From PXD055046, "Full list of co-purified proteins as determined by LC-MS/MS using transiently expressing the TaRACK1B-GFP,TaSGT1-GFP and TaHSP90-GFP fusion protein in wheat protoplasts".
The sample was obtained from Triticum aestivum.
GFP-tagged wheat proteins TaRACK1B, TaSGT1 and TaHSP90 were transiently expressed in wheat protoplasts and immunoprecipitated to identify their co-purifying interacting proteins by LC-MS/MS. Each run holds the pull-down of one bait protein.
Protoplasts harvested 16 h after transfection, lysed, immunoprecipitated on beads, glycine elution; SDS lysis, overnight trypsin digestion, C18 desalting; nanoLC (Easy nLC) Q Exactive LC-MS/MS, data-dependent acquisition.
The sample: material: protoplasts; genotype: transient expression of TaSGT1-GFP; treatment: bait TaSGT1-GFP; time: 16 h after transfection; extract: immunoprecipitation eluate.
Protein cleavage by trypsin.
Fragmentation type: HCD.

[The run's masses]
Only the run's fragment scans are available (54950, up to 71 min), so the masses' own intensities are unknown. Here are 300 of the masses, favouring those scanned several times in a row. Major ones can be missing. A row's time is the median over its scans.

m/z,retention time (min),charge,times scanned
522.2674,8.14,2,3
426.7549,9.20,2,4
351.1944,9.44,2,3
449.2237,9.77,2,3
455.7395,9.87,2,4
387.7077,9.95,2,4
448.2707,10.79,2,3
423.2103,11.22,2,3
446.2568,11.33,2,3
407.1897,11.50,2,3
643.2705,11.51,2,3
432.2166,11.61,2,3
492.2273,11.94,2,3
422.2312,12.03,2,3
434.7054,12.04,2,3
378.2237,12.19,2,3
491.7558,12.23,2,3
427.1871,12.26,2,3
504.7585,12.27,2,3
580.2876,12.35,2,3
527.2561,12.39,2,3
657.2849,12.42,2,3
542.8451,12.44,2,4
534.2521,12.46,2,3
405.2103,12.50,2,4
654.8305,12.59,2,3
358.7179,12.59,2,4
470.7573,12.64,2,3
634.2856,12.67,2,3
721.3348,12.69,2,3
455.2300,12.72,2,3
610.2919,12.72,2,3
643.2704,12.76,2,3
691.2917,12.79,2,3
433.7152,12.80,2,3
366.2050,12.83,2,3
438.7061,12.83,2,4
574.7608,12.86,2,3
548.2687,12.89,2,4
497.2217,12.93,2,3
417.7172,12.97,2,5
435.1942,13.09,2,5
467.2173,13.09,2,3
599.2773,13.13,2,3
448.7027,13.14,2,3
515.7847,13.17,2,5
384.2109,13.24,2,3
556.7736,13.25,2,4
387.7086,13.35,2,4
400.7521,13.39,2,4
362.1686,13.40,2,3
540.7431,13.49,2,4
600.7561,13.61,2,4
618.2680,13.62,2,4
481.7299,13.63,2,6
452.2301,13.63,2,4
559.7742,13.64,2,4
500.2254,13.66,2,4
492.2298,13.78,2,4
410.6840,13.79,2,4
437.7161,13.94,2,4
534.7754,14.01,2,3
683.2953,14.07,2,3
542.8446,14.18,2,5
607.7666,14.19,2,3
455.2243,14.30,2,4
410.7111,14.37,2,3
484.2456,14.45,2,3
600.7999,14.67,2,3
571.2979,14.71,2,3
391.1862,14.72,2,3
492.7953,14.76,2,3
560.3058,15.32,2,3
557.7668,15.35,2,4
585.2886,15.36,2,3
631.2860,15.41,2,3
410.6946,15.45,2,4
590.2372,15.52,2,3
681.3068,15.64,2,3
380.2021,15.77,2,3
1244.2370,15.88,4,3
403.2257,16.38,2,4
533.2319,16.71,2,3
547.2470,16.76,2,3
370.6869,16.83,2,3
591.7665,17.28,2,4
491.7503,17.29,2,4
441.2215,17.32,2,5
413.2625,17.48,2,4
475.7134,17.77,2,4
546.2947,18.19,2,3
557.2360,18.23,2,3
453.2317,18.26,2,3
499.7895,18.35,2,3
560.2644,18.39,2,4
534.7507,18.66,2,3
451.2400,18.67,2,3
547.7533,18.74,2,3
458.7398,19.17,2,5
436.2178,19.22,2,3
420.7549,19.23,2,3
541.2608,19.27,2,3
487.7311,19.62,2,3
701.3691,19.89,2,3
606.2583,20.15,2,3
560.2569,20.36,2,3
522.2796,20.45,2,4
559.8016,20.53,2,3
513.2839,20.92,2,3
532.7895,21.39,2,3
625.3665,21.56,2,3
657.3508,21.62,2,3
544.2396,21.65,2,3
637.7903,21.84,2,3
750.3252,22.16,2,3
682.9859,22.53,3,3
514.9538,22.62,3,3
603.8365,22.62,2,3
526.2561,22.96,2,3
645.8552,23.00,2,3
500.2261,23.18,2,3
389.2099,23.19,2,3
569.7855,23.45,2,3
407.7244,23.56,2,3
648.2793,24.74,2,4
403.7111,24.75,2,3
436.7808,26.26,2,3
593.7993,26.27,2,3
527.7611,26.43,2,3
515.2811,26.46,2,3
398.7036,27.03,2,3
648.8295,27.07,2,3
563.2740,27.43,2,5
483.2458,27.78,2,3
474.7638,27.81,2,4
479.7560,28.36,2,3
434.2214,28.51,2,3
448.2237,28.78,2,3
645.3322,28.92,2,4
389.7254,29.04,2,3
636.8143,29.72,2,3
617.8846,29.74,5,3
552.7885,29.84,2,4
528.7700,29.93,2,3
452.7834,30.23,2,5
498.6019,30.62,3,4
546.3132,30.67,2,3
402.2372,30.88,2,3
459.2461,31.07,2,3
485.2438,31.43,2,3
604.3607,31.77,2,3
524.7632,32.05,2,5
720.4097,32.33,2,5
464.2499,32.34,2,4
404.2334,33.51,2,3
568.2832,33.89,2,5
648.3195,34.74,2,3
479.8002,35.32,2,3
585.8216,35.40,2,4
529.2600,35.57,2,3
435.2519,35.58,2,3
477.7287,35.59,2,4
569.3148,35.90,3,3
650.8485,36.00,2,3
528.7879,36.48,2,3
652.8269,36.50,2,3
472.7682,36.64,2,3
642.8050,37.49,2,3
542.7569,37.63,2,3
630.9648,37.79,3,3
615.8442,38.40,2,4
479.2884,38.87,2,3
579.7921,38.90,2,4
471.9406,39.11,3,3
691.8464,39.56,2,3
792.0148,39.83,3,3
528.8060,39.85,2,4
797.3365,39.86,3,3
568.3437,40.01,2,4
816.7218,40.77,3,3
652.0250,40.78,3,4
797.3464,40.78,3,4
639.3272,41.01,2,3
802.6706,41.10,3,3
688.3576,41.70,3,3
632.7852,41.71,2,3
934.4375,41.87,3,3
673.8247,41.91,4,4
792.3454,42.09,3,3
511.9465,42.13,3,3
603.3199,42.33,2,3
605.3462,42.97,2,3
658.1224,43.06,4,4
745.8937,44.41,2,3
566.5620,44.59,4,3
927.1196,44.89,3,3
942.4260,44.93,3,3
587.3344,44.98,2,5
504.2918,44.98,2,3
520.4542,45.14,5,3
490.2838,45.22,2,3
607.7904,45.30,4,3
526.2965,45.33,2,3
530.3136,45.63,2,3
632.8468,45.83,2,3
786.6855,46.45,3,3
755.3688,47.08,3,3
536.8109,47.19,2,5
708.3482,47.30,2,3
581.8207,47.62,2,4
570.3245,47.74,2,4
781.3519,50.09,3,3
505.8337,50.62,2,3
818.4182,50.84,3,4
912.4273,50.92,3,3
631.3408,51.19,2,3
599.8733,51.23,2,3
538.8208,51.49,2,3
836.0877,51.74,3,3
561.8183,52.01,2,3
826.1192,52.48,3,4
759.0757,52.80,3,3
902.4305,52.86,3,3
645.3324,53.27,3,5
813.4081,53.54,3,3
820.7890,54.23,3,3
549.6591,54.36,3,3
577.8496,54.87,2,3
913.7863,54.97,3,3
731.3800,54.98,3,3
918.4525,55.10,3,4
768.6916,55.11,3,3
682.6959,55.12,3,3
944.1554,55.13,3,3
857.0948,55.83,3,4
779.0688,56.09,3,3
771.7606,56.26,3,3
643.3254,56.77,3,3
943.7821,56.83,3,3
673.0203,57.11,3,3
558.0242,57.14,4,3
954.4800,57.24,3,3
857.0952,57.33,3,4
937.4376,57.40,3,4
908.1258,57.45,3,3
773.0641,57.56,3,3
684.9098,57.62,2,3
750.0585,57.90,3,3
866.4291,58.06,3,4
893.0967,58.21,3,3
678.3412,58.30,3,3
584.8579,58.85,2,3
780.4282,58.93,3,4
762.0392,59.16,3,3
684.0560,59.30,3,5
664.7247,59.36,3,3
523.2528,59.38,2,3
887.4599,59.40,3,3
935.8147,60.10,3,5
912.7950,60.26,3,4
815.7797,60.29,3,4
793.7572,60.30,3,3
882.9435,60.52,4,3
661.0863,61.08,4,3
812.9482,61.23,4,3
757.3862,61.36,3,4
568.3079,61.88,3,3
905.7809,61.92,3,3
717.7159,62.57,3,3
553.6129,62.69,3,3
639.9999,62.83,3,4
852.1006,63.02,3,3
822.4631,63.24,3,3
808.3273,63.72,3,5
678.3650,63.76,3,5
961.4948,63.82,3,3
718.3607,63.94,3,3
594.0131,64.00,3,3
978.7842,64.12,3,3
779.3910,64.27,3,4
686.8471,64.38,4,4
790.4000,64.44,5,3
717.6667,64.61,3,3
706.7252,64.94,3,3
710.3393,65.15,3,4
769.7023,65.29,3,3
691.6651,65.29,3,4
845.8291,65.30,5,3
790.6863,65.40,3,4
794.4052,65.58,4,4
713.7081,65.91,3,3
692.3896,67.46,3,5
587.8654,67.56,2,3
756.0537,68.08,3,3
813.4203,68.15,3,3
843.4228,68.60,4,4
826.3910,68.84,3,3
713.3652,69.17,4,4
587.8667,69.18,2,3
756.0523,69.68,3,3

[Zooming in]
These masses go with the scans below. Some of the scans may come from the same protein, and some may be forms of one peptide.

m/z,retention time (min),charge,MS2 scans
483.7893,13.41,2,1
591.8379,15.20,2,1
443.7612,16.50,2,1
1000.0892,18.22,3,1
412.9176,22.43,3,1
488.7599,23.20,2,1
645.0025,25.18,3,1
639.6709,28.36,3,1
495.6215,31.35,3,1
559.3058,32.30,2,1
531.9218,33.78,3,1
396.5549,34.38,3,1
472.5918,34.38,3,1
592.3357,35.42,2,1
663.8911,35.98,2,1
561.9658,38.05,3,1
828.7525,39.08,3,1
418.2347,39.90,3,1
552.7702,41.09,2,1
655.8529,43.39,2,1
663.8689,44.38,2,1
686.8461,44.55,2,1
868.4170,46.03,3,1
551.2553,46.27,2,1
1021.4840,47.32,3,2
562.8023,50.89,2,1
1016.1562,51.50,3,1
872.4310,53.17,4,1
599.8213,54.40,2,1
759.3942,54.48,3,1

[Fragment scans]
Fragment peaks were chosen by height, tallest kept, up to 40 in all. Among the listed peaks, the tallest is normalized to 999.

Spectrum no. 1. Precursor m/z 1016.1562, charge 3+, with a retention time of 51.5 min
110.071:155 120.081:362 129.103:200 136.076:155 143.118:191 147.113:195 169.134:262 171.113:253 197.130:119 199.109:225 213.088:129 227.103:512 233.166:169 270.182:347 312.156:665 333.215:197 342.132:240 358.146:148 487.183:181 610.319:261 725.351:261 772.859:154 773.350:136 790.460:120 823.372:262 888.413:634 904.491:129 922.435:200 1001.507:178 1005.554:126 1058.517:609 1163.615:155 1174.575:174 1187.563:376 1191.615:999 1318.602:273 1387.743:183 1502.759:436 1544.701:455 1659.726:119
Proposed peptides:
1. GLVVGLNHNTGEPVDPEMEGIYDNYSVK [0.99]
From: T-complex protein 1 subunit zeta (LOC123129049, A0A3B6NXW9)
Peak annotations:
m/z 147.113: y1
m/z 333.215: y3
m/z 610.319: y5
m/z 725.351: y6
m/z 888.413: y7
m/z 1001.507: y8
m/z 1058.517: y9
m/z 1187.563: y10
m/z 1318.602: y11
m/z 1544.701: y13
m/z 772.859: y13++
m/z 1659.726: y14
m/z 171.113: b2
m/z 270.182: b3
m/z 790.460: b8
m/z 1005.554: b10
m/z 1191.615: b12
m/z 1387.743: b14
m/z 1502.759: b15
m/z 129.103: y1-H2O
m/z 143.118: a2
m/z 1163.615: a12
m/z 169.134: int PV-CO
m/z 197.130: int PV
m/z 199.109: int EP-CO
m/z 213.088: int DP
m/z 227.103: int EP
m/z 312.156: int PVD
m/z 342.132: int DPE
m/z 358.146: int PEM
m/z 110.071: imm(H)
m/z 136.076: imm(Y)

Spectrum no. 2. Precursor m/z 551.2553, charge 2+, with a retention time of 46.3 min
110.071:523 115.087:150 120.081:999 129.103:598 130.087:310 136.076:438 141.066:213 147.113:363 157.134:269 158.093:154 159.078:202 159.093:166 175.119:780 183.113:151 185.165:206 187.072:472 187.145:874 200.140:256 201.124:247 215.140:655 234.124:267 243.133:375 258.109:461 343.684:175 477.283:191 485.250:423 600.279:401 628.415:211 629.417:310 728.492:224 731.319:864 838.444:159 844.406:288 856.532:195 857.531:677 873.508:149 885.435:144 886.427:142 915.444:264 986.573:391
Proposed peptides:
1. ADALMDFYR [0.99]
From: phenylalanine--tRNA ligase (A0A3B5YX86)
Peak annotations:
m/z 175.119: y1
m/z 485.250: y3
m/z 600.279: y4
m/z 731.319: y5
m/z 844.406: y6
m/z 915.444: y7
m/z 187.072: b2
m/z 258.109: b3
m/z 158.093: y1-NH3
m/z 159.078: a2
m/z 120.081: imm(F)
m/z 136.076: imm(Y)

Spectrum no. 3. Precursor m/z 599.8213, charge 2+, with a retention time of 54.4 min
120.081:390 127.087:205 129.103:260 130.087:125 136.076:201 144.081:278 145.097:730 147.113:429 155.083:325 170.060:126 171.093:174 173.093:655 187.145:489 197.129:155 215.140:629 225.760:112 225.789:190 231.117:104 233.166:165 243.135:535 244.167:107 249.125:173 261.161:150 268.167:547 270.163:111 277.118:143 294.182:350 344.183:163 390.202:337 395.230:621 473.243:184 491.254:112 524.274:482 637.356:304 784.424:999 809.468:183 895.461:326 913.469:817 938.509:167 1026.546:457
Proposed peptides:
1. ATLEFLETFK [0.99]
From: T-complex protein 1 subunit zeta (LOC123129049, A0A3B6NXW9)
Peak annotations:
m/z 147.113: y1
m/z 294.182: y2
m/z 395.230: y3
m/z 524.274: y4
m/z 637.356: y5
m/z 784.424: y6
m/z 913.469: y7
m/z 1026.546: y8
m/z 173.093: b2
m/z 129.103: y1-H2O
m/z 130.087: y1-NH3
m/z 895.461: y7-H2O
m/z 155.083: b2-H2O
m/z 268.167: b3-H2O
m/z 145.097: a2
m/z 187.145: int TL-CO
m/z 197.129: int TL-H2O
m/z 215.140: int TL
m/z 233.166: int FL-CO
m/z 243.135: int LE
m/z 249.125: int TF
m/z 261.161: int FL
m/z 277.118: int EF
m/z 344.183: int TLE
m/z 390.202: int LEF
m/z 491.254: int TLEF
m/z 120.081: imm(F)

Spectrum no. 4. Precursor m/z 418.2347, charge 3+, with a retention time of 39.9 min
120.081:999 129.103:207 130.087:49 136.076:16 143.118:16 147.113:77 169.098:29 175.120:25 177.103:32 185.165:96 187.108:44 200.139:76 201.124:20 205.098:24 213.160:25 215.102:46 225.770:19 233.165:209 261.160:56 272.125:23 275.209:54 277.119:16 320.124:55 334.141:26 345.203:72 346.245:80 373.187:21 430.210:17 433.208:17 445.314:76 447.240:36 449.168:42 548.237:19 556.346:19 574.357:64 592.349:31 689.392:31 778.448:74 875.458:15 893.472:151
Proposed peptides:
1. FLVDGFEVAKK [0.99]
From: T-complex protein 1 subunit zeta (LOC123129049, A0A3B6NXW9)
Peak annotations:
m/z 147.113: y1
m/z 275.209: y2
m/z 346.245: y3
m/z 445.314: y4
m/z 574.357: y5
m/z 778.448: y7
m/z 893.472: y8
m/z 447.240: y8++
m/z 261.160: b2
m/z 129.103: y1-H2O
m/z 130.087: y1-NH3
m/z 556.346: y5-H2O
m/z 875.458: y8-H2O
m/z 233.165: a2
m/z 177.103: int GF-CO
m/z 185.165: int LV-CO
m/z 187.108: int VD-CO
m/z 200.139: int AK
m/z 205.098: int GF
m/z 213.160: int LV
m/z 215.102: int VD
m/z 272.125: int VDG
m/z 277.119: int FE
m/z 320.124: int DGF
m/z 334.141: int GFE
m/z 433.208: int GFEV
m/z 449.168: int DGFE
m/z 120.081: imm(F)

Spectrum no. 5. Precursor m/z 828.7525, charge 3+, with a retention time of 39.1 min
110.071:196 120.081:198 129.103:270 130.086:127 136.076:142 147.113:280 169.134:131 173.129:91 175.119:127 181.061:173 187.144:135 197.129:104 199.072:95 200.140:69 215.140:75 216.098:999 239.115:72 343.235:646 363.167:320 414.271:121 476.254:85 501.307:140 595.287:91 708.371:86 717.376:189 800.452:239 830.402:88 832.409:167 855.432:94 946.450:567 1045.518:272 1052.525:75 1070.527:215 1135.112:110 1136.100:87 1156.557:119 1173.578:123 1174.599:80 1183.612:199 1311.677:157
Proposed peptides:
1. SQFILNHTELQQVNDSESAPVK [0.99]
From: PH domain-containing protein (LOC123099265, A0A3B6UB35)
Peak annotations:
m/z 147.113: y1
m/z 343.235: y3
m/z 414.271: y4
m/z 501.307: y5
m/z 717.376: y7
m/z 832.409: y8
m/z 946.450: y9
m/z 1045.518: y10
m/z 1173.578: y11
m/z 216.098: b2
m/z 363.167: b3
m/z 476.254: b4
m/z 1070.527: b9
m/z 1183.612: b10
m/z 1311.677: b11
m/z 129.103: y1-H2O
m/z 130.086: y1-NH3
m/z 1156.557: y11-NH3
m/z 199.072: b2-NH3
m/z 1052.525: b9-H2O
m/z 169.134: int PV-CO
m/z 197.129: int PV
m/z 239.115: int HT
m/z 110.071: imm(H)
m/z 120.081: imm(F)

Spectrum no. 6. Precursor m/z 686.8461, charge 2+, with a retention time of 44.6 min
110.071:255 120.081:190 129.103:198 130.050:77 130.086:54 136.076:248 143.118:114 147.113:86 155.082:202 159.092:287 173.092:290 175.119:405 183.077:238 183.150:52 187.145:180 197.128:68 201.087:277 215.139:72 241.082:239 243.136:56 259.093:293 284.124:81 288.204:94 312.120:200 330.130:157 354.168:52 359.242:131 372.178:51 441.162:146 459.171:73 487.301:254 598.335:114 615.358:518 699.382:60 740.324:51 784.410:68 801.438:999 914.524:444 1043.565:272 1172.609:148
Proposed peptides:
1. EAEELWQQAIR [0.99]
From: PH domain-containing protein (LOC123099265, A0A3B6UB35)
Peak annotations:
m/z 175.119: y1
m/z 288.204: y2
m/z 359.242: y3
m/z 487.301: y4
m/z 615.358: y5
m/z 801.438: y6
m/z 914.524: y7
m/z 1043.565: y8
m/z 1172.609: y9
m/z 201.087: b2
m/z 330.130: b3
m/z 459.171: b4
m/z 598.335: y5-NH3
m/z 784.410: y6-NH3
m/z 183.077: b2-H2O
m/z 312.120: b3-H2O
m/z 441.162: b4-H2O
m/z 740.324: b6-H2O
m/z 173.092: a2
m/z 215.139: int EL-CO
m/z 241.082: int EE-H2O
m/z 243.136: int EL
m/z 259.093: int EE
m/z 354.168: int EEL-H2O
m/z 372.178: int EEL
m/z 159.092: imm(W)

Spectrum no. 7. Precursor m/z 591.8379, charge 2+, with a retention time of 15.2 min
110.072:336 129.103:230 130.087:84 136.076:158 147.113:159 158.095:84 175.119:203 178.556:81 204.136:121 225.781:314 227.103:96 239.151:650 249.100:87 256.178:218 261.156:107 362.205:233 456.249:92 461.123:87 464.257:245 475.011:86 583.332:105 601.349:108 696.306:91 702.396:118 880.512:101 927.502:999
Proposed peptides:
1. VRPQTLGQAGR [0.90]
From: tRNA uridine 5-carboxymethylaminomethyl modification enzyme C-terminal subdomain domain-containing protein (CFC21_050409, A0A9R1G5F0)
Peak annotations:
m/z 175.119: y1
m/z 601.349: y6
m/z 702.396: y7
m/z 927.502: y9
m/z 464.257: y9++
m/z 256.178: b2
m/z 880.512: b8
m/z 158.095: y1-NH3
m/z 239.151: b2-NH3
m/z 583.332: prec-NH3++

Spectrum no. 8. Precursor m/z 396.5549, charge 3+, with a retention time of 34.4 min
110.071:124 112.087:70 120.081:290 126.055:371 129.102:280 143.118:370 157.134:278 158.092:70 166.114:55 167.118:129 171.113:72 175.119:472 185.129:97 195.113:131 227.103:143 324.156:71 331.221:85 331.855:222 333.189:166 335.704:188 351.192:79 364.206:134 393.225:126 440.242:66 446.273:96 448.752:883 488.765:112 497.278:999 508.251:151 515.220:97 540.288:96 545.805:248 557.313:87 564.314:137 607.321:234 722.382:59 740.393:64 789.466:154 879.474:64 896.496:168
Proposed peptides:
1. PPPPELPERR [0.99]
From: RRM domain-containing protein (A0A3B6MT81)
Peak annotations:
m/z 175.119: y1
m/z 331.221: y2
m/z 166.114: y2++
m/z 557.313: y4
m/z 335.704: y5++
m/z 896.496: y7
m/z 448.752: y7++
m/z 497.278: y8++
m/z 331.855: y8+++
m/z 545.805: y9++
m/z 364.206: y9+++
m/z 195.113: b2
m/z 158.092: y1-NH3
m/z 540.288: y4-NH3
m/z 879.474: y7-NH3
m/z 440.242: y7-NH3++
m/z 488.765: y8-NH3++
m/z 167.118: a2
m/z 227.103: int PE
m/z 324.156: int PPE
m/z 722.382: int PELPER
m/z 112.087: imm(R-NH3)

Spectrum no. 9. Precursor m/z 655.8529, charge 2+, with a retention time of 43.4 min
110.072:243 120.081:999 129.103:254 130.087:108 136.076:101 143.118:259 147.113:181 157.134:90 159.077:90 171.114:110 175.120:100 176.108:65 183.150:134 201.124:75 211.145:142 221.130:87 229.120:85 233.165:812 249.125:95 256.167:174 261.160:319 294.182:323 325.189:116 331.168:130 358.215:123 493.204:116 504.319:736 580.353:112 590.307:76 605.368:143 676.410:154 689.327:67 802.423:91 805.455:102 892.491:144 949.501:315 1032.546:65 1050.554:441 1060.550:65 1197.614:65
Proposed peptides:
1. IFTGSEATPIFK [0.99]
From: phenylalanine--tRNA ligase (A0A3B5YX86)
Peak annotations:
m/z 147.113: y1
m/z 294.182: y2
m/z 504.319: y4
m/z 605.368: y5
m/z 676.410: y6
m/z 805.455: y7
m/z 892.491: y8
m/z 949.501: y9
m/z 1050.554: y10
m/z 1197.614: y11
m/z 261.160: b2
m/z 129.103: y1-H2O
m/z 130.087: y1-NH3
m/z 1032.546: y10-H2O
m/z 590.307: y11-H2O++
m/z 233.165: a2
m/z 159.077: int TG
m/z 183.150: int PI-CO
m/z 211.145: int PI
m/z 221.130: int FT-CO
m/z 249.125: int FT
m/z 358.215: int PIF
m/z 120.081: imm(F)

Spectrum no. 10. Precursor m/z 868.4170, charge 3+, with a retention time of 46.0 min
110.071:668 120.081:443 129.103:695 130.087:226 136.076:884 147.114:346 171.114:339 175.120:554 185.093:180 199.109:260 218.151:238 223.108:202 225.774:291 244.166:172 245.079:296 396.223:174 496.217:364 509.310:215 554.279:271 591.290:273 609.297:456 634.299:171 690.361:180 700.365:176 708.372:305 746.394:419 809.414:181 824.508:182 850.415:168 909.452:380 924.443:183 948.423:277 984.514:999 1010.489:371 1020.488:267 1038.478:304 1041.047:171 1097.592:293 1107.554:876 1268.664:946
Proposed peptides:
1. ETHQIVTDNLDETPTYGGWVEAK [0.99]
From: tRNA uridine 5-carboxymethylaminomethyl modification enzyme C-terminal subdomain domain-containing protein (CFC21_050409, A0A9R1G5F0)
Peak annotations:
m/z 147.114: y1
m/z 218.151: y2
m/z 746.394: y7
m/z 909.452: y8
m/z 1010.489: y9
m/z 1107.554: y10
m/z 554.279: y10++
m/z 948.423: y17++
m/z 496.217: b4
m/z 609.297: b5
m/z 708.372: b6
m/z 809.414: b7
m/z 924.443: b8
m/z 1038.478: b9
m/z 129.103: y1-H2O
m/z 130.087: y1-NH3
m/z 591.290: b5-H2O
m/z 690.361: b6-H2O
m/z 1020.488: b9-H2O
m/z 171.114: int TP-CO
m/z 199.109: int TP
m/z 245.079: int DE
m/z 110.071: imm(H)
m/z 136.076: imm(Y)

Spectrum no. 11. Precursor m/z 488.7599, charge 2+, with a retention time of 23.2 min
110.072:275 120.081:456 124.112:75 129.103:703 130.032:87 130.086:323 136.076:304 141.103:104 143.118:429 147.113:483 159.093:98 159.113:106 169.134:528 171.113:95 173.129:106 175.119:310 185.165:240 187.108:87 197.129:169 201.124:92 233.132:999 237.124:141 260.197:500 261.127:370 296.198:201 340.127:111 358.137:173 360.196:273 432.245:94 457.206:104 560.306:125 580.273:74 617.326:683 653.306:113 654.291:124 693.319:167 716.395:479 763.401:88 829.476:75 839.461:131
Proposed peptides:
1. M(+15.99)LVGGAGDIK [0.99]
From: T-complex protein 1 subunit zeta (LOC123129049, A0A3B6NXW9)
Peak annotations:
m/z 147.113: y1
m/z 260.197: y2
m/z 432.245: y4
m/z 560.306: y6
m/z 617.326: y7
m/z 716.395: y8
m/z 829.476: y9
m/z 261.127: b2
m/z 360.196: b3
m/z 129.103: y1-H2O
m/z 130.086: y1-NH3
m/z 197.129: b2-CH4SO
m/z 296.198: b3-CH4SO
m/z 233.132: a2

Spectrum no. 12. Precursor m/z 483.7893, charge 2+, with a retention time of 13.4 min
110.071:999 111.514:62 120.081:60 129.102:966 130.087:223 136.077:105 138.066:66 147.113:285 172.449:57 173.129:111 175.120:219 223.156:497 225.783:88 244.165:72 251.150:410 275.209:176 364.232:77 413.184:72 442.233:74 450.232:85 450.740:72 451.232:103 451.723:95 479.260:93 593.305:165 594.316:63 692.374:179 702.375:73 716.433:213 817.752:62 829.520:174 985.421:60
Proposed peptides:
1. HLIDNVKK [0.99]
From: T-complex protein 1 subunit zeta (LOC123129049, A0A3B6NXW9)
Peak annotations:
m/z 147.113: y1
m/z 275.209: y2
m/z 716.433: y6
m/z 829.520: y7
m/z 251.150: b2
m/z 364.232: b3
m/z 479.260: b4
m/z 593.305: b5
m/z 692.374: b6
m/z 129.102: y1-H2O
m/z 130.087: y1-NH3
m/z 223.156: a2
m/z 442.233: int IDNV
m/z 110.071: imm(H)

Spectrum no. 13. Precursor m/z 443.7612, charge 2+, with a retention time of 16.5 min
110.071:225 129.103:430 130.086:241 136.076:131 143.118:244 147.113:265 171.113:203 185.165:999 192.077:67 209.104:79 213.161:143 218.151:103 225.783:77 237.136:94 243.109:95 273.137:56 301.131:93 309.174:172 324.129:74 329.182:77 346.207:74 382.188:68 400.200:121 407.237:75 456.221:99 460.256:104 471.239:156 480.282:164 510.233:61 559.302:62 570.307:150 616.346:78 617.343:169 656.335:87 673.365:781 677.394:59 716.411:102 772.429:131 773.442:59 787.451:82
Proposed peptides:
1. VAVHYVAK [0.99]
From: peptidylprolyl isomerase (CFC21_072189, A0A9R1HHR8)
Peak annotations:
m/z 147.113: y1
m/z 218.151: y2
m/z 480.282: y4
m/z 617.343: y5
m/z 309.174: y5++
m/z 716.411: y6
m/z 787.451: y7
m/z 171.113: b2
m/z 407.237: b4
m/z 570.307: b5
m/z 129.103: y1-H2O
m/z 130.086: y1-NH3
m/z 143.118: a2
m/z 400.200: int VHY
m/z 471.239: int AVHY
m/z 110.071: imm(H)
m/z 136.076: imm(Y)

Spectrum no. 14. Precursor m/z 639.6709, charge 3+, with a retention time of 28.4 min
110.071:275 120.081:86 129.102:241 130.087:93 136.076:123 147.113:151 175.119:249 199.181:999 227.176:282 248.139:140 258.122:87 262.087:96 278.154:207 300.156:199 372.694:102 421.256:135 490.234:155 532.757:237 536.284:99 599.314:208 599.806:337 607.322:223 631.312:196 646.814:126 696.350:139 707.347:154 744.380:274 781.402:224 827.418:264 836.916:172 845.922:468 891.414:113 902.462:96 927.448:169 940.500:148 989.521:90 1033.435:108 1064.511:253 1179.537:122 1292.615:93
Proposed peptides:
1. LIEGLVLDHGSRHPDMK [0.99]
From: T-complex protein 1 subunit zeta (LOC123129049, A0A3B6NXW9)
Peak annotations:
m/z 147.113: y1
m/z 278.154: y2
m/z 490.234: y4
m/z 927.448: y8
m/z 1064.511: y9
m/z 532.757: y9++
m/z 1179.537: y10
m/z 1292.615: y11
m/z 646.814: y11++
m/z 696.350: y12++
m/z 781.402: y14++
m/z 845.922: y15++
m/z 902.462: y16++
m/z 227.176: b2
m/z 129.102: y1-H2O
m/z 130.087: y1-NH3
m/z 744.380: y13-NH3++
m/z 836.916: y15-H2O++
m/z 199.181: a2
m/z 300.156: int IEG
m/z 110.071: imm(H)

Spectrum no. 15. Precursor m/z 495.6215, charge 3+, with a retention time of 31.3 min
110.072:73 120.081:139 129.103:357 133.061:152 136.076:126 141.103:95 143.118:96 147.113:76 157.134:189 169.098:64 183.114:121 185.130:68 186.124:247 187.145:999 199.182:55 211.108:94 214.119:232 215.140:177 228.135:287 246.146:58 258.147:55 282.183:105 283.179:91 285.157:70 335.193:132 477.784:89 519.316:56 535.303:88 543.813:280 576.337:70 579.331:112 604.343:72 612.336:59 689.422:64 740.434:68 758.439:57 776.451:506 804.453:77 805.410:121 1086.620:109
Proposed peptides: no reliable match

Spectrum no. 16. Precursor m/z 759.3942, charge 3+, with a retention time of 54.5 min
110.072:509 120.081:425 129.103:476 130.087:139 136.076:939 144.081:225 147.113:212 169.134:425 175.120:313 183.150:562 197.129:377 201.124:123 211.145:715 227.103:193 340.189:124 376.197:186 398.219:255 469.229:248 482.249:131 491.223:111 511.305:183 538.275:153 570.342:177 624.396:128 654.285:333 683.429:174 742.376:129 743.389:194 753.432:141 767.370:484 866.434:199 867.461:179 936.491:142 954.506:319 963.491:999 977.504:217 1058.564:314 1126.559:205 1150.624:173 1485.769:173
Proposed peptides:
1. FLHIIENSPVYPVIYDSNR [0.99]
From: phenylalanine--tRNA ligase (A0A3B5YX86)
Peak annotations:
m/z 175.120: y1
m/z 376.197: y3
m/z 491.223: y4
m/z 654.285: y5
m/z 767.370: y6
m/z 866.434: y7
m/z 963.491: y8
m/z 482.249: y8++
m/z 1126.559: y9
m/z 398.219: b3
m/z 511.305: b4
m/z 624.396: b5
m/z 753.432: b6
m/z 867.461: b7
m/z 954.506: b8
m/z 1150.624: b10
m/z 936.491: b8-H2O
m/z 169.134: int PV-CO
m/z 197.129: int PV
m/z 110.072: imm(H)
m/z 120.081: imm(F)
m/z 136.076: imm(Y)

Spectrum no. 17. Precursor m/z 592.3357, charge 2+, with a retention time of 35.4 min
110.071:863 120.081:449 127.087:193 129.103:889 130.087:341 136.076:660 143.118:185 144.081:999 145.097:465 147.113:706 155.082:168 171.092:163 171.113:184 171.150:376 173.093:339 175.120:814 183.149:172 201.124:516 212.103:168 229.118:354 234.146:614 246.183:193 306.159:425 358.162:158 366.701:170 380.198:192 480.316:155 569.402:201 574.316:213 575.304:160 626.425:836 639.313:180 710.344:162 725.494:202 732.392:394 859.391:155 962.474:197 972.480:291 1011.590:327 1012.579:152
Proposed peptides:
1. ATGDNVGPLLVK [0.99]
From: Iron-binding zinc finger CDGSH type domain-containing protein (A0A3B6LQ59)
Peak annotations:
m/z 147.113: y1
m/z 246.183: y2
m/z 569.402: y5
m/z 626.425: y6
m/z 725.494: y7
m/z 1011.590: y10
m/z 173.093: b2
m/z 129.103: y1-H2O
m/z 130.087: y1-NH3
m/z 155.082: b2-H2O
m/z 212.103: b3-H2O
m/z 145.097: a2

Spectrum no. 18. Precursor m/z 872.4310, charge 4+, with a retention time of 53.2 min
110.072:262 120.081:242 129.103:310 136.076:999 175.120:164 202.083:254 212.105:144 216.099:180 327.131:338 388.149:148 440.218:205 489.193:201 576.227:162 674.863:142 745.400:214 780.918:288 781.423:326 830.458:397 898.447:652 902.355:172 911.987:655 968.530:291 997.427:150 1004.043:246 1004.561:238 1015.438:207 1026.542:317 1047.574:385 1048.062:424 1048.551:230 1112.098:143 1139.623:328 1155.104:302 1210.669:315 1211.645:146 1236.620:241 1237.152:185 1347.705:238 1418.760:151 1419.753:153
Proposed peptides:
1. SGGADTSPNDLYSQSAIYVAAAHALKPNYSVYR [0.99]
From: PH domain-containing protein (LOC123099265, A0A3B6UB35)
Peak annotations:
m/z 175.120: y1
m/z 898.447: y7
m/z 1026.542: y8
m/z 1139.623: y9
m/z 1210.669: y10
m/z 1347.705: y11
m/z 1418.760: y12
m/z 745.400: y13++
m/z 780.918: y14++
m/z 830.458: y15++
m/z 911.987: y16++
m/z 968.530: y17++
m/z 1004.043: y18++
m/z 1047.574: y19++
m/z 1155.104: y21++
m/z 202.083: b3
m/z 388.149: b5
m/z 489.193: b6
m/z 576.227: b7
m/z 902.355: b10
m/z 1015.438: b11
m/z 997.427: b11-H2O
m/z 212.105: int PN
m/z 216.099: int SQ
m/z 327.131: int PND
m/z 440.218: int PNDL
m/z 110.072: imm(H)
m/z 136.076: imm(Y)
m/z 781.423: y14++ iso1
m/z 1419.753: y12 iso1

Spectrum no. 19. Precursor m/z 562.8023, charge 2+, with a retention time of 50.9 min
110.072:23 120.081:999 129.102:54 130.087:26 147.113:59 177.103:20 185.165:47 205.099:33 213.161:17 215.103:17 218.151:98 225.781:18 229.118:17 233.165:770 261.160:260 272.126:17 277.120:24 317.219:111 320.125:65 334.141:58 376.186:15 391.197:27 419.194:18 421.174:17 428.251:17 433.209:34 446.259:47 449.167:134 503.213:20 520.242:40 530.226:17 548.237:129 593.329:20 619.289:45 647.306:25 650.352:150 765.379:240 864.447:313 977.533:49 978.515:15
Relative to scan 4, the neutral mass is about 128.09 Da lighter. Shared peaks include that scan's b2 and y1. Moved by the same mass: scan 4's y3 to 218.151 (y2 here), y4 to 317.219 (y3 here), y5 to 446.259 (y4 here), y7 to 650.352 (y6 here), y8 to 765.379 (y7 here).
Proposed peptides:
1. FLVDGFEVAK [0.99]
From: T-complex protein 1 subunit zeta (LOC123129049, A0A3B6NXW9)
Peak annotations:
m/z 147.113: y1
m/z 218.151: y2
m/z 317.219: y3
m/z 446.259: y4
m/z 593.329: y5
m/z 650.352: y6
m/z 765.379: y7
m/z 864.447: y8
m/z 977.533: y9
m/z 261.160: b2
m/z 129.102: y1-H2O
m/z 130.087: y1-NH3
m/z 428.251: y4-H2O
m/z 233.165: a2
m/z 177.103: int GF-CO
m/z 185.165: int LV-CO
m/z 205.099: int GF
m/z 213.161: int LV
m/z 215.103: int VD
m/z 229.118: int EV
m/z 272.126: int VDG
m/z 277.120: int FE
m/z 320.125: int DGF
m/z 334.141: int GFE
m/z 376.186: int FEV
m/z 419.194: int VDGF
m/z 433.209: int GFEV
m/z 449.167: int DGFE
m/z 120.081: imm(F)

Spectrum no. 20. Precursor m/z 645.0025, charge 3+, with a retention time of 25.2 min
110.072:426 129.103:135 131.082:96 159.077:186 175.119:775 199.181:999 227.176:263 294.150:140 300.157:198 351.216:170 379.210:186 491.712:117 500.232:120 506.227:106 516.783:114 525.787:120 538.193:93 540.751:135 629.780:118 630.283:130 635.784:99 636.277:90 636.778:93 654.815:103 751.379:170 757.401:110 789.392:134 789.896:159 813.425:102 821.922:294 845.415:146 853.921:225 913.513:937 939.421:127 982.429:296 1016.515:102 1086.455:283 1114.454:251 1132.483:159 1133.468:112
Against scan 14, the neutral mass is about 15.99 Da heavier. The peaks in common include scan 14's b2. Moved by the same mass, divided by the ion's charge: scan 14's y2 to 294.150, y4 to 506.227, y9++ to 540.751, y11++ to 654.815, y14++ to 789.392.
Proposed peptides:
1. LIEGLVLDHGSRHPDM(+15.99)K [0.90]
From: T-complex protein 1 subunit zeta (LOC123129049, A0A3B6NXW9)
Peak annotations:
m/z 294.150: y2
m/z 506.227: y4
m/z 540.751: y9++
m/z 654.815: y11++
m/z 789.392: y14++
m/z 853.921: y15++
m/z 227.176: b2
m/z 129.103: y1-H2O
m/z 757.401: y14-CH4SO++
m/z 821.922: y15-CH4SO++
m/z 845.415: y15-NH3++
m/z 199.181: a2
m/z 300.157: int IEG
m/z 110.072: imm(H)
m/z 789.896: y14++ iso1

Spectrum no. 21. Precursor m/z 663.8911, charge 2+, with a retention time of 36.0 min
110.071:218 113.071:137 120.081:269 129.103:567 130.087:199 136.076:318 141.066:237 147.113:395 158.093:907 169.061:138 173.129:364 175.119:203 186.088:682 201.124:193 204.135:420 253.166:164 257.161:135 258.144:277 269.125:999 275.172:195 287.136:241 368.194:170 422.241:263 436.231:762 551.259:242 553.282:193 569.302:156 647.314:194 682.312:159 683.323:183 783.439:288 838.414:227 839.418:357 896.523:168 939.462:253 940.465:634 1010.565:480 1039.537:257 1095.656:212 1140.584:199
Proposed peptides:
1. IRPSDITINIGK [0.99]
From: DNA topoisomerase I (CFC21_109417, A0A9R1NCU5)
Peak annotations:
m/z 147.113: y1
m/z 204.135: y2
m/z 569.302: b5
m/z 783.439: b7
m/z 896.523: b8
m/z 1010.565: b9
m/z 129.103: y1-H2O
m/z 130.087: y1-NH3
m/z 253.166: b2-NH3

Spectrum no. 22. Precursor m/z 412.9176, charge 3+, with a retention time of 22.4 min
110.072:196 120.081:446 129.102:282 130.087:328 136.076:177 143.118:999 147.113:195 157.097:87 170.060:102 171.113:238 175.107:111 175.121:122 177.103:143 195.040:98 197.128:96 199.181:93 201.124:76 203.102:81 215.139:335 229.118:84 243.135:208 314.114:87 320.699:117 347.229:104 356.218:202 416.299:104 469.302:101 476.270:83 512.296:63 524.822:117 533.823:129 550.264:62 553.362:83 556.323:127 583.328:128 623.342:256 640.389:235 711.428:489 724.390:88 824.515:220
Proposed peptides:
1. AVELIASHLRK [0.99]
From: K Homology domain-containing protein (CFC21_053237, A0A9R1GBZ4)
Peak annotations:
m/z 147.113: y1
m/z 416.299: y3
m/z 553.362: y4
m/z 640.389: y5
m/z 320.699: y5++
m/z 711.428: y6
m/z 356.218: y6++
m/z 824.515: y7
m/z 469.302: y8++
m/z 533.823: y9++
m/z 171.113: b2
m/z 129.102: y1-H2O
m/z 130.087: y1-NH3
m/z 524.822: y9-H2O++
m/z 143.118: a2
m/z 201.124: int VE-CO
m/z 215.139: int EL-CO
m/z 229.118: int VE
m/z 243.135: int EL
m/z 110.072: imm(H)

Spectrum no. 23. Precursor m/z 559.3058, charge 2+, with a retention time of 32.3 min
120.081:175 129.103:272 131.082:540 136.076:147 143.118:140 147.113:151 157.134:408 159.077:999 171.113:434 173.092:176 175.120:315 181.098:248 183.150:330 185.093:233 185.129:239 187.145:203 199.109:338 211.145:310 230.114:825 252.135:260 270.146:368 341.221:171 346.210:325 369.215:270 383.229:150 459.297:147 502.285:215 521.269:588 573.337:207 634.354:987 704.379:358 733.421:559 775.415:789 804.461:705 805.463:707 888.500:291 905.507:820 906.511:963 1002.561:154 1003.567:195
Proposed peptides:
1. SAALAMNIGAAK [0.99]
From: T-complex protein 1 subunit zeta (LOC123129049, A0A3B6NXW9)
Peak annotations:
m/z 147.113: y1
m/z 346.210: y4
m/z 459.297: y5
m/z 573.337: y6
m/z 704.379: y7
m/z 775.415: y8
m/z 888.500: y9
m/z 159.077: b2
m/z 230.114: b3
m/z 129.103: y1-H2O
m/z 131.082: a2

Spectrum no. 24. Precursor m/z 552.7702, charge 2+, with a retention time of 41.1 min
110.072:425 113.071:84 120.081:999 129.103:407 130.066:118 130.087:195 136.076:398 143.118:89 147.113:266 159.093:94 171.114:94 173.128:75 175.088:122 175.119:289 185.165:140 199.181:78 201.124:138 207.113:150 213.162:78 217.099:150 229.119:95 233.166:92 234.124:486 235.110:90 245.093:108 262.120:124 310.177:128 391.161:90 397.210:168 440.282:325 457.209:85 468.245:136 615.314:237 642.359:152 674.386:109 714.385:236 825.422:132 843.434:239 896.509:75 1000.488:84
Proposed peptides:
1. NFEVFASYK [0.99]
From: phosphoenolpyruvate carboxykinase (ATP) (CFC21_051648, A0A9R1G6Q8)
Peak annotations:
m/z 147.113: y1
m/z 310.177: y2
m/z 397.210: y3
m/z 468.245: y4
m/z 615.314: y5
m/z 714.385: y6
m/z 843.434: y7
m/z 262.120: b2
m/z 391.161: b3
m/z 129.103: y1-H2O
m/z 130.087: y1-NH3
m/z 825.422: y7-H2O
m/z 245.093: b2-NH3
m/z 234.124: a2
m/z 201.124: int EV-CO
m/z 229.119: int EV
m/z 120.081: imm(F)
m/z 136.076: imm(Y)

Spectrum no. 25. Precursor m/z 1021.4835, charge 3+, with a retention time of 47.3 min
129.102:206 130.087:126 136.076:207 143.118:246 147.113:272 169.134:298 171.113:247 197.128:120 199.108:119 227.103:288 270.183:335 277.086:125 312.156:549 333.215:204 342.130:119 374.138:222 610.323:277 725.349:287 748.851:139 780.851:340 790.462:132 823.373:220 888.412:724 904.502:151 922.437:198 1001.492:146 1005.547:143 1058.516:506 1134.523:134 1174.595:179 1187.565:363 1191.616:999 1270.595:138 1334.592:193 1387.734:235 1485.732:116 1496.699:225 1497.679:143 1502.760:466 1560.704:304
Against scan 1, this peptide measures about 15.98 Da heavier. The peaks in common include scan 1's y1, y3, y5, y6, y7, y8, y9 and y10. Shifted by that mass, divided by the ion's charge: scan 1's y11 to 1334.592, y13 to 1560.704, y13++ to 780.851.
Proposed peptides:
1. GLVVGLNHNTGEPVDPEM(+15.99)EGIYDNYSVK [0.99]
From: T-complex protein 1 subunit zeta (LOC123129049, A0A3B6NXW9)
Peak annotations:
m/z 147.113: y1
m/z 333.215: y3
m/z 610.323: y5
m/z 725.349: y6
m/z 888.412: y7
m/z 1001.492: y8
m/z 1058.516: y9
m/z 1187.565: y10
m/z 1334.592: y11
m/z 1560.704: y13
m/z 780.851: y13++
m/z 171.113: b2
m/z 270.183: b3
m/z 790.462: b8
m/z 904.502: b9
m/z 1005.547: b10
m/z 1191.616: b12
m/z 1387.734: b14
m/z 1502.760: b15
m/z 129.102: y1-H2O
m/z 130.087: y1-NH3
m/z 1270.595: y11-CH4SO
m/z 1496.699: y13-CH4SO
m/z 748.851: y13-CH4SO++
m/z 1174.595: b12-NH3
m/z 1485.732: b15-NH3
m/z 143.118: a2
m/z 169.134: int PV-CO
m/z 197.128: int PV
m/z 199.108: int EP-CO
m/z 227.103: int EP
m/z 277.086: int EM(+15.99)
m/z 312.156: int PVD
m/z 342.130: int DPE
m/z 374.138: int PEM(+15.99)
m/z 136.076: imm(Y)

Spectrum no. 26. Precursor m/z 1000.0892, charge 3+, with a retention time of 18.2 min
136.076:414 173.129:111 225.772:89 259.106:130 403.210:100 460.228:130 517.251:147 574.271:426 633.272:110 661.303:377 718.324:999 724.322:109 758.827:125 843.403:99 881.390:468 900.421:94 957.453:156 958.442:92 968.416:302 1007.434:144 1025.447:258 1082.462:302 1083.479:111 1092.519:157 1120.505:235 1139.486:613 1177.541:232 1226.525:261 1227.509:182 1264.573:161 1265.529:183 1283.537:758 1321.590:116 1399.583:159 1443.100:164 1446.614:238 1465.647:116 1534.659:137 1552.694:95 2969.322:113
Proposed peptides: no confident match

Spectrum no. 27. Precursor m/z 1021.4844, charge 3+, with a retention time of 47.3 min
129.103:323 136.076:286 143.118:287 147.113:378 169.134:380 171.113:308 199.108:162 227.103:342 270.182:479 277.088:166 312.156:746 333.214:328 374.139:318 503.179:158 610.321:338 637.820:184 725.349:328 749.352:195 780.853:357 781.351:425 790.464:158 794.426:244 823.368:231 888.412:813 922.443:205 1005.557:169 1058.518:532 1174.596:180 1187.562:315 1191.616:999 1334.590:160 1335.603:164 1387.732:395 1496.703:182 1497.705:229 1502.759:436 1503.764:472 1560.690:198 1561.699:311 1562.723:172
Same precursor as scan 25 and at about the same time. Recurring here: scan 25's y5, y6, y7, y9, y10, y11, y13 and y13++.
Proposed peptides:
1. GLVVGLNHNTGEPVDPEM(+15.99)EGIYDNYSVK [0.99]
From: T-complex protein 1 subunit zeta (LOC123129049, A0A3B6NXW9)
Peak annotations:
m/z 147.113: y1
m/z 333.214: y3
m/z 610.321: y5
m/z 725.349: y6
m/z 888.412: y7
m/z 1058.518: y9
m/z 1187.562: y10
m/z 1334.590: y11
m/z 1560.690: y13
m/z 780.853: y13++
m/z 171.113: b2
m/z 270.182: b3
m/z 790.464: b8
m/z 1005.557: b10
m/z 1191.616: b12
m/z 1387.732: b14
m/z 1502.759: b15
m/z 129.103: y1-H2O
m/z 1496.703: y13-CH4SO
m/z 1174.596: b12-NH3
m/z 143.118: a2
m/z 199.108: int EP-CO
m/z 227.103: int EP
m/z 277.088: int EM(+15.99)
m/z 312.156: int PVD
m/z 374.139: int PEM(+15.99)
m/z 503.179: int PEM(+15.99)E
m/z 136.076: imm(Y)
m/z 781.351: y13++ iso1
m/z 1335.603: y11 iso1
m/z 1497.705: y13-CH4SO iso1
m/z 1503.764: b15 iso1
m/z 1561.699: y13 iso1

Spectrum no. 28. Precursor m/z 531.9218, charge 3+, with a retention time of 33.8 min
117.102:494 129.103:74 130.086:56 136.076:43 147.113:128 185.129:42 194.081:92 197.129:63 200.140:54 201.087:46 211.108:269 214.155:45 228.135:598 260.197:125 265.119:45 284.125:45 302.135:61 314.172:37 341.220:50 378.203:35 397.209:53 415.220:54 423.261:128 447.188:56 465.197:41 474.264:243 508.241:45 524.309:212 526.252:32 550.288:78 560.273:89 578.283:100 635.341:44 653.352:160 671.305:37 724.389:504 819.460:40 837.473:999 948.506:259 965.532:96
Proposed peptides: no confident match
Some peaks fit a peptide that may have been co-isolated: VQLAETYLK, charge 2, m/z 532.80; its peaks: y1 147.113, b2 228.135, y2 260.197, b3 341.220, y3 423.261, y4 524.309, y5 653.352, y6 724.389, y7 837.473, y8 965.532

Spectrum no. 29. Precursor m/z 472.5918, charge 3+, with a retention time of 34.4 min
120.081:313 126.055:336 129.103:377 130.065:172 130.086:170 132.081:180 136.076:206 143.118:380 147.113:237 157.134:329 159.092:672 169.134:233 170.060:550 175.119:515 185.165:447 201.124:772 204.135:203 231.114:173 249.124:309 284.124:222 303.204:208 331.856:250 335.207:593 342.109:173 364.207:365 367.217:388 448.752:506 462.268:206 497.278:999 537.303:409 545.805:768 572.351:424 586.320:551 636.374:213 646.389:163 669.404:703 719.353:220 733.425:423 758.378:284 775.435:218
Against scan 8, this peptide measures about 228.11 Da heavier. Recurring here: that scan's y1, y7++, y8++, y9++ and y9+++.
Proposed peptides:
1. DLPPPPELPERR [0.90]
From: RRM domain-containing protein (A0A3B6MT81)
Peak annotations:
m/z 175.119: y1
m/z 448.752: y7++
m/z 497.278: y8++
m/z 545.805: y9++
m/z 364.207: y9+++
m/z 201.124: a2

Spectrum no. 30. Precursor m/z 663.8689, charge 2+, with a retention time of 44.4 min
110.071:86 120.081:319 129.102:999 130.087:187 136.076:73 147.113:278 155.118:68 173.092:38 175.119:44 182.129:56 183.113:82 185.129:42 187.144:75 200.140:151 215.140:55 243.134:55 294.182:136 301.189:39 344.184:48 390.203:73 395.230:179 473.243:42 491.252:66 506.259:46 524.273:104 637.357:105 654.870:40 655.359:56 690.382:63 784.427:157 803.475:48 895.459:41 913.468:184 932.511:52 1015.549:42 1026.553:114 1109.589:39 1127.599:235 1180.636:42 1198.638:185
Relative to scan 3, the neutral mass is about 128.10 Da heavier. The peaks in common include scan 3's y1, y2, y3, y4, y5, y6, y7 and y8. Moved by the same mass: that scan's b2 to 301.189 (b3 here).
Proposed peptides:
1. KATLEFLETFK [0.99]
From: T-complex protein 1 subunit zeta (LOC123129049, A0A3B6NXW9)
Peak annotations:
m/z 147.113: y1
m/z 294.182: y2
m/z 395.230: y3
m/z 524.273: y4
m/z 637.357: y5
m/z 784.427: y6
m/z 913.468: y7
m/z 1026.553: y8
m/z 1127.599: y9
m/z 1198.638: y10
m/z 200.140: b2
m/z 301.189: b3
m/z 690.382: b6
m/z 803.475: b7
m/z 932.511: b8
m/z 1180.636: b10
m/z 129.102: y1-H2O
m/z 130.087: y1-NH3
m/z 506.259: y4-H2O
m/z 895.459: y7-H2O
m/z 1109.589: y9-H2O
m/z 182.129: b2-H2O
m/z 183.113: b2-NH3
m/z 1015.549: b9-H2O
m/z 654.870: prec-H2O++
m/z 655.359: prec-NH3++
m/z 173.092: int AT
m/z 187.144: int TL-CO
m/z 215.140: int TL
m/z 243.134: int LE
m/z 344.184: int TLE
m/z 390.203: int LEF
m/z 491.252: int TLEF
m/z 120.081: imm(F)

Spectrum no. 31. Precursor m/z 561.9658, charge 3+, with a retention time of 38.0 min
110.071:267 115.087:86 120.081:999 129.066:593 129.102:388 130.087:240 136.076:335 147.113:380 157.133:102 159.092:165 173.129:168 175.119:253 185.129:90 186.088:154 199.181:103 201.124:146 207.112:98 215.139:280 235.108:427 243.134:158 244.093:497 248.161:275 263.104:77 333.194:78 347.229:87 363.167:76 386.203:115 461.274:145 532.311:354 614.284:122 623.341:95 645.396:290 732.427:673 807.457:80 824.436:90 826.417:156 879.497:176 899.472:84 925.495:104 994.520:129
Proposed peptides:
1. IEAIGFQVGHQLSER [0.65]
From: Trafficking protein particle complex subunit 6B (LOC123103347, A0A096UT45), if the peptide is right
Peak annotations:
m/z 175.119: y1
m/z 826.417: y7
m/z 925.495: y8
m/z 243.134: b2
m/z 215.139: a2
m/z 110.071: imm(H)
m/z 120.081: imm(F)
Further peaks fit a co-eluting peptide: GADFSLANVTK, charge 2, m/z 561.79; its peaks: b2 129.066, y1 147.113, b3 244.093, y2 248.161, y3 347.229, y4 461.274, y5 532.311, y6 645.396, y7 732.427, y8 879.497, y9 994.520

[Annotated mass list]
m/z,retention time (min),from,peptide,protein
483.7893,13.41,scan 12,HLIDNVKK,T-complex protein 1 subunit zeta (A0A3B6NXW9)
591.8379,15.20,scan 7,VRPQTLGQAGR,tRNA uridine 5-carboxymethylaminomethyl modification enzyme C-terminal subdomain domain-containing protein (A0A9R1G5F0)
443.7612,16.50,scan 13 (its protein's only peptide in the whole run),VAVHYVAK,peptidylprolyl isomerase (A0A9R1HHR8) (rests on one peptide)
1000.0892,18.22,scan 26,not assigned,-
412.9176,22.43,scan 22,AVELIASHLRK,K Homology domain-containing protein (A0A9R1GBZ4)
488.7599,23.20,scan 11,M(+15.99)LVGGAGDIK,T-complex protein 1 subunit zeta (A0A3B6NXW9)
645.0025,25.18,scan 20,LIEGLVLDHGSRHPDM(+15.99)K,T-complex protein 1 subunit zeta (A0A3B6NXW9)
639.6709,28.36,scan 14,LIEGLVLDHGSRHPDMK,T-complex protein 1 subunit zeta (A0A3B6NXW9)
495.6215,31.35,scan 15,not assigned,-
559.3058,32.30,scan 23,SAALAMNIGAAK,T-complex protein 1 subunit zeta (A0A3B6NXW9)
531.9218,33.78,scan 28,not assigned,-
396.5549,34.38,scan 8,PPPPELPERR,RRM domain-containing protein (A0A3B6MT81)
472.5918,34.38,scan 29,DLPPPPELPERR,RRM domain-containing protein (A0A3B6MT81)
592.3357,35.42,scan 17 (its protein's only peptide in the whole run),ATGDNVGPLLVK,Iron-binding zinc finger CDGSH type domain-containing protein (A0A3B6LQ59) (rests on one peptide)
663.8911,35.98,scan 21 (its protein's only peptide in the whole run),IRPSDITINIGK,DNA topoisomerase I (A0A9R1NCU5) (rests on one peptide)
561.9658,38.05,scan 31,IEAIGFQVGHQLSER (uncertain),"Trafficking protein particle complex subunit 6B (A0A096UT45), if the peptide is right"
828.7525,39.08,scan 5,SQFILNHTELQQVNDSESAPVK,PH domain-containing protein (A0A3B6UB35)
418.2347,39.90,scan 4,FLVDGFEVAKK,T-complex protein 1 subunit zeta (A0A3B6NXW9)
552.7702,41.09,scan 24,NFEVFASYK,phosphoenolpyruvate carboxykinase (ATP) (A0A9R1G6Q8)
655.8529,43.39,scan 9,IFTGSEATPIFK,phenylalanine--tRNA ligase (A0A3B5YX86)
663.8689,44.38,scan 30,KATLEFLETFK,T-complex protein 1 subunit zeta (A0A3B6NXW9)
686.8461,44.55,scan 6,EAEELWQQAIR,PH domain-containing protein (A0A3B6UB35)
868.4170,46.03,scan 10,ETHQIVTDNLDETPTYGGWVEAK,tRNA uridine 5-carboxymethylaminomethyl modification enzyme C-terminal subdomain domain-containing protein (A0A9R1G5F0)
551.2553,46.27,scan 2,ADALMDFYR,phenylalanine--tRNA ligase (A0A3B5YX86)
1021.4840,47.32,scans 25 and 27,GLVVGLNHNTGEPVDPEM(+15.99)EGIYDNYSVK,T-complex protein 1 subunit zeta (A0A3B6NXW9)
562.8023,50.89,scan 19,FLVDGFEVAK,T-complex protein 1 subunit zeta (A0A3B6NXW9)
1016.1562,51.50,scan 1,GLVVGLNHNTGEPVDPEMEGIYDNYSVK,T-complex protein 1 subunit zeta (A0A3B6NXW9)
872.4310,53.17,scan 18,SGGADTSPNDLYSQSAIYVAAAHALKPNYSVYR,PH domain-containing protein (A0A3B6UB35)
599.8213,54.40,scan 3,ATLEFLETFK,T-complex protein 1 subunit zeta (A0A3B6NXW9)
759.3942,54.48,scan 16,FLHIIENSPVYPVIYDSNR,phenylalanine--tRNA ligase (A0A3B5YX86)

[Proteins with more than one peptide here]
- Scans 1, 3, 4, 11, 12, 14, 19, 20, 23, 25, 27 and 30: 9 peptides of T-complex protein 1 subunit zeta (LOC123129049, A0A3B6NXW9). These scans cover residues 16-27, 45-54, 117-137, 209-225, 424-431 and 477-504 of its 535 residues.
- Scans 2, 9 and 16: 3 peptides of phenylalanine--tRNA ligase (A0A3B5YX86). These scans cover residues 88-99, 197-205 and 213-231 of its 594 residues.
- Scans 5, 6 and 18: 3 peptides of PH domain-containing protein (LOC123099265, A0A3B6UB35). These scans cover residues 220-230, 307-339 and 377-398 of its 481 residues.
- Scans 7 and 10: 2 peptides of tRNA uridine 5-carboxymethylaminomethyl modification enzyme C-terminal subdomain domain-containing protein (CFC21_050409, A0A9R1G5F0). These scans cover residues 309-331 and 650-660 of its 721 residues.
- Scans 8 and 29: 2 peptides of RRM domain-containing protein (A0A3B6MT81). These scans cover residues 499-510 of its 602 residues.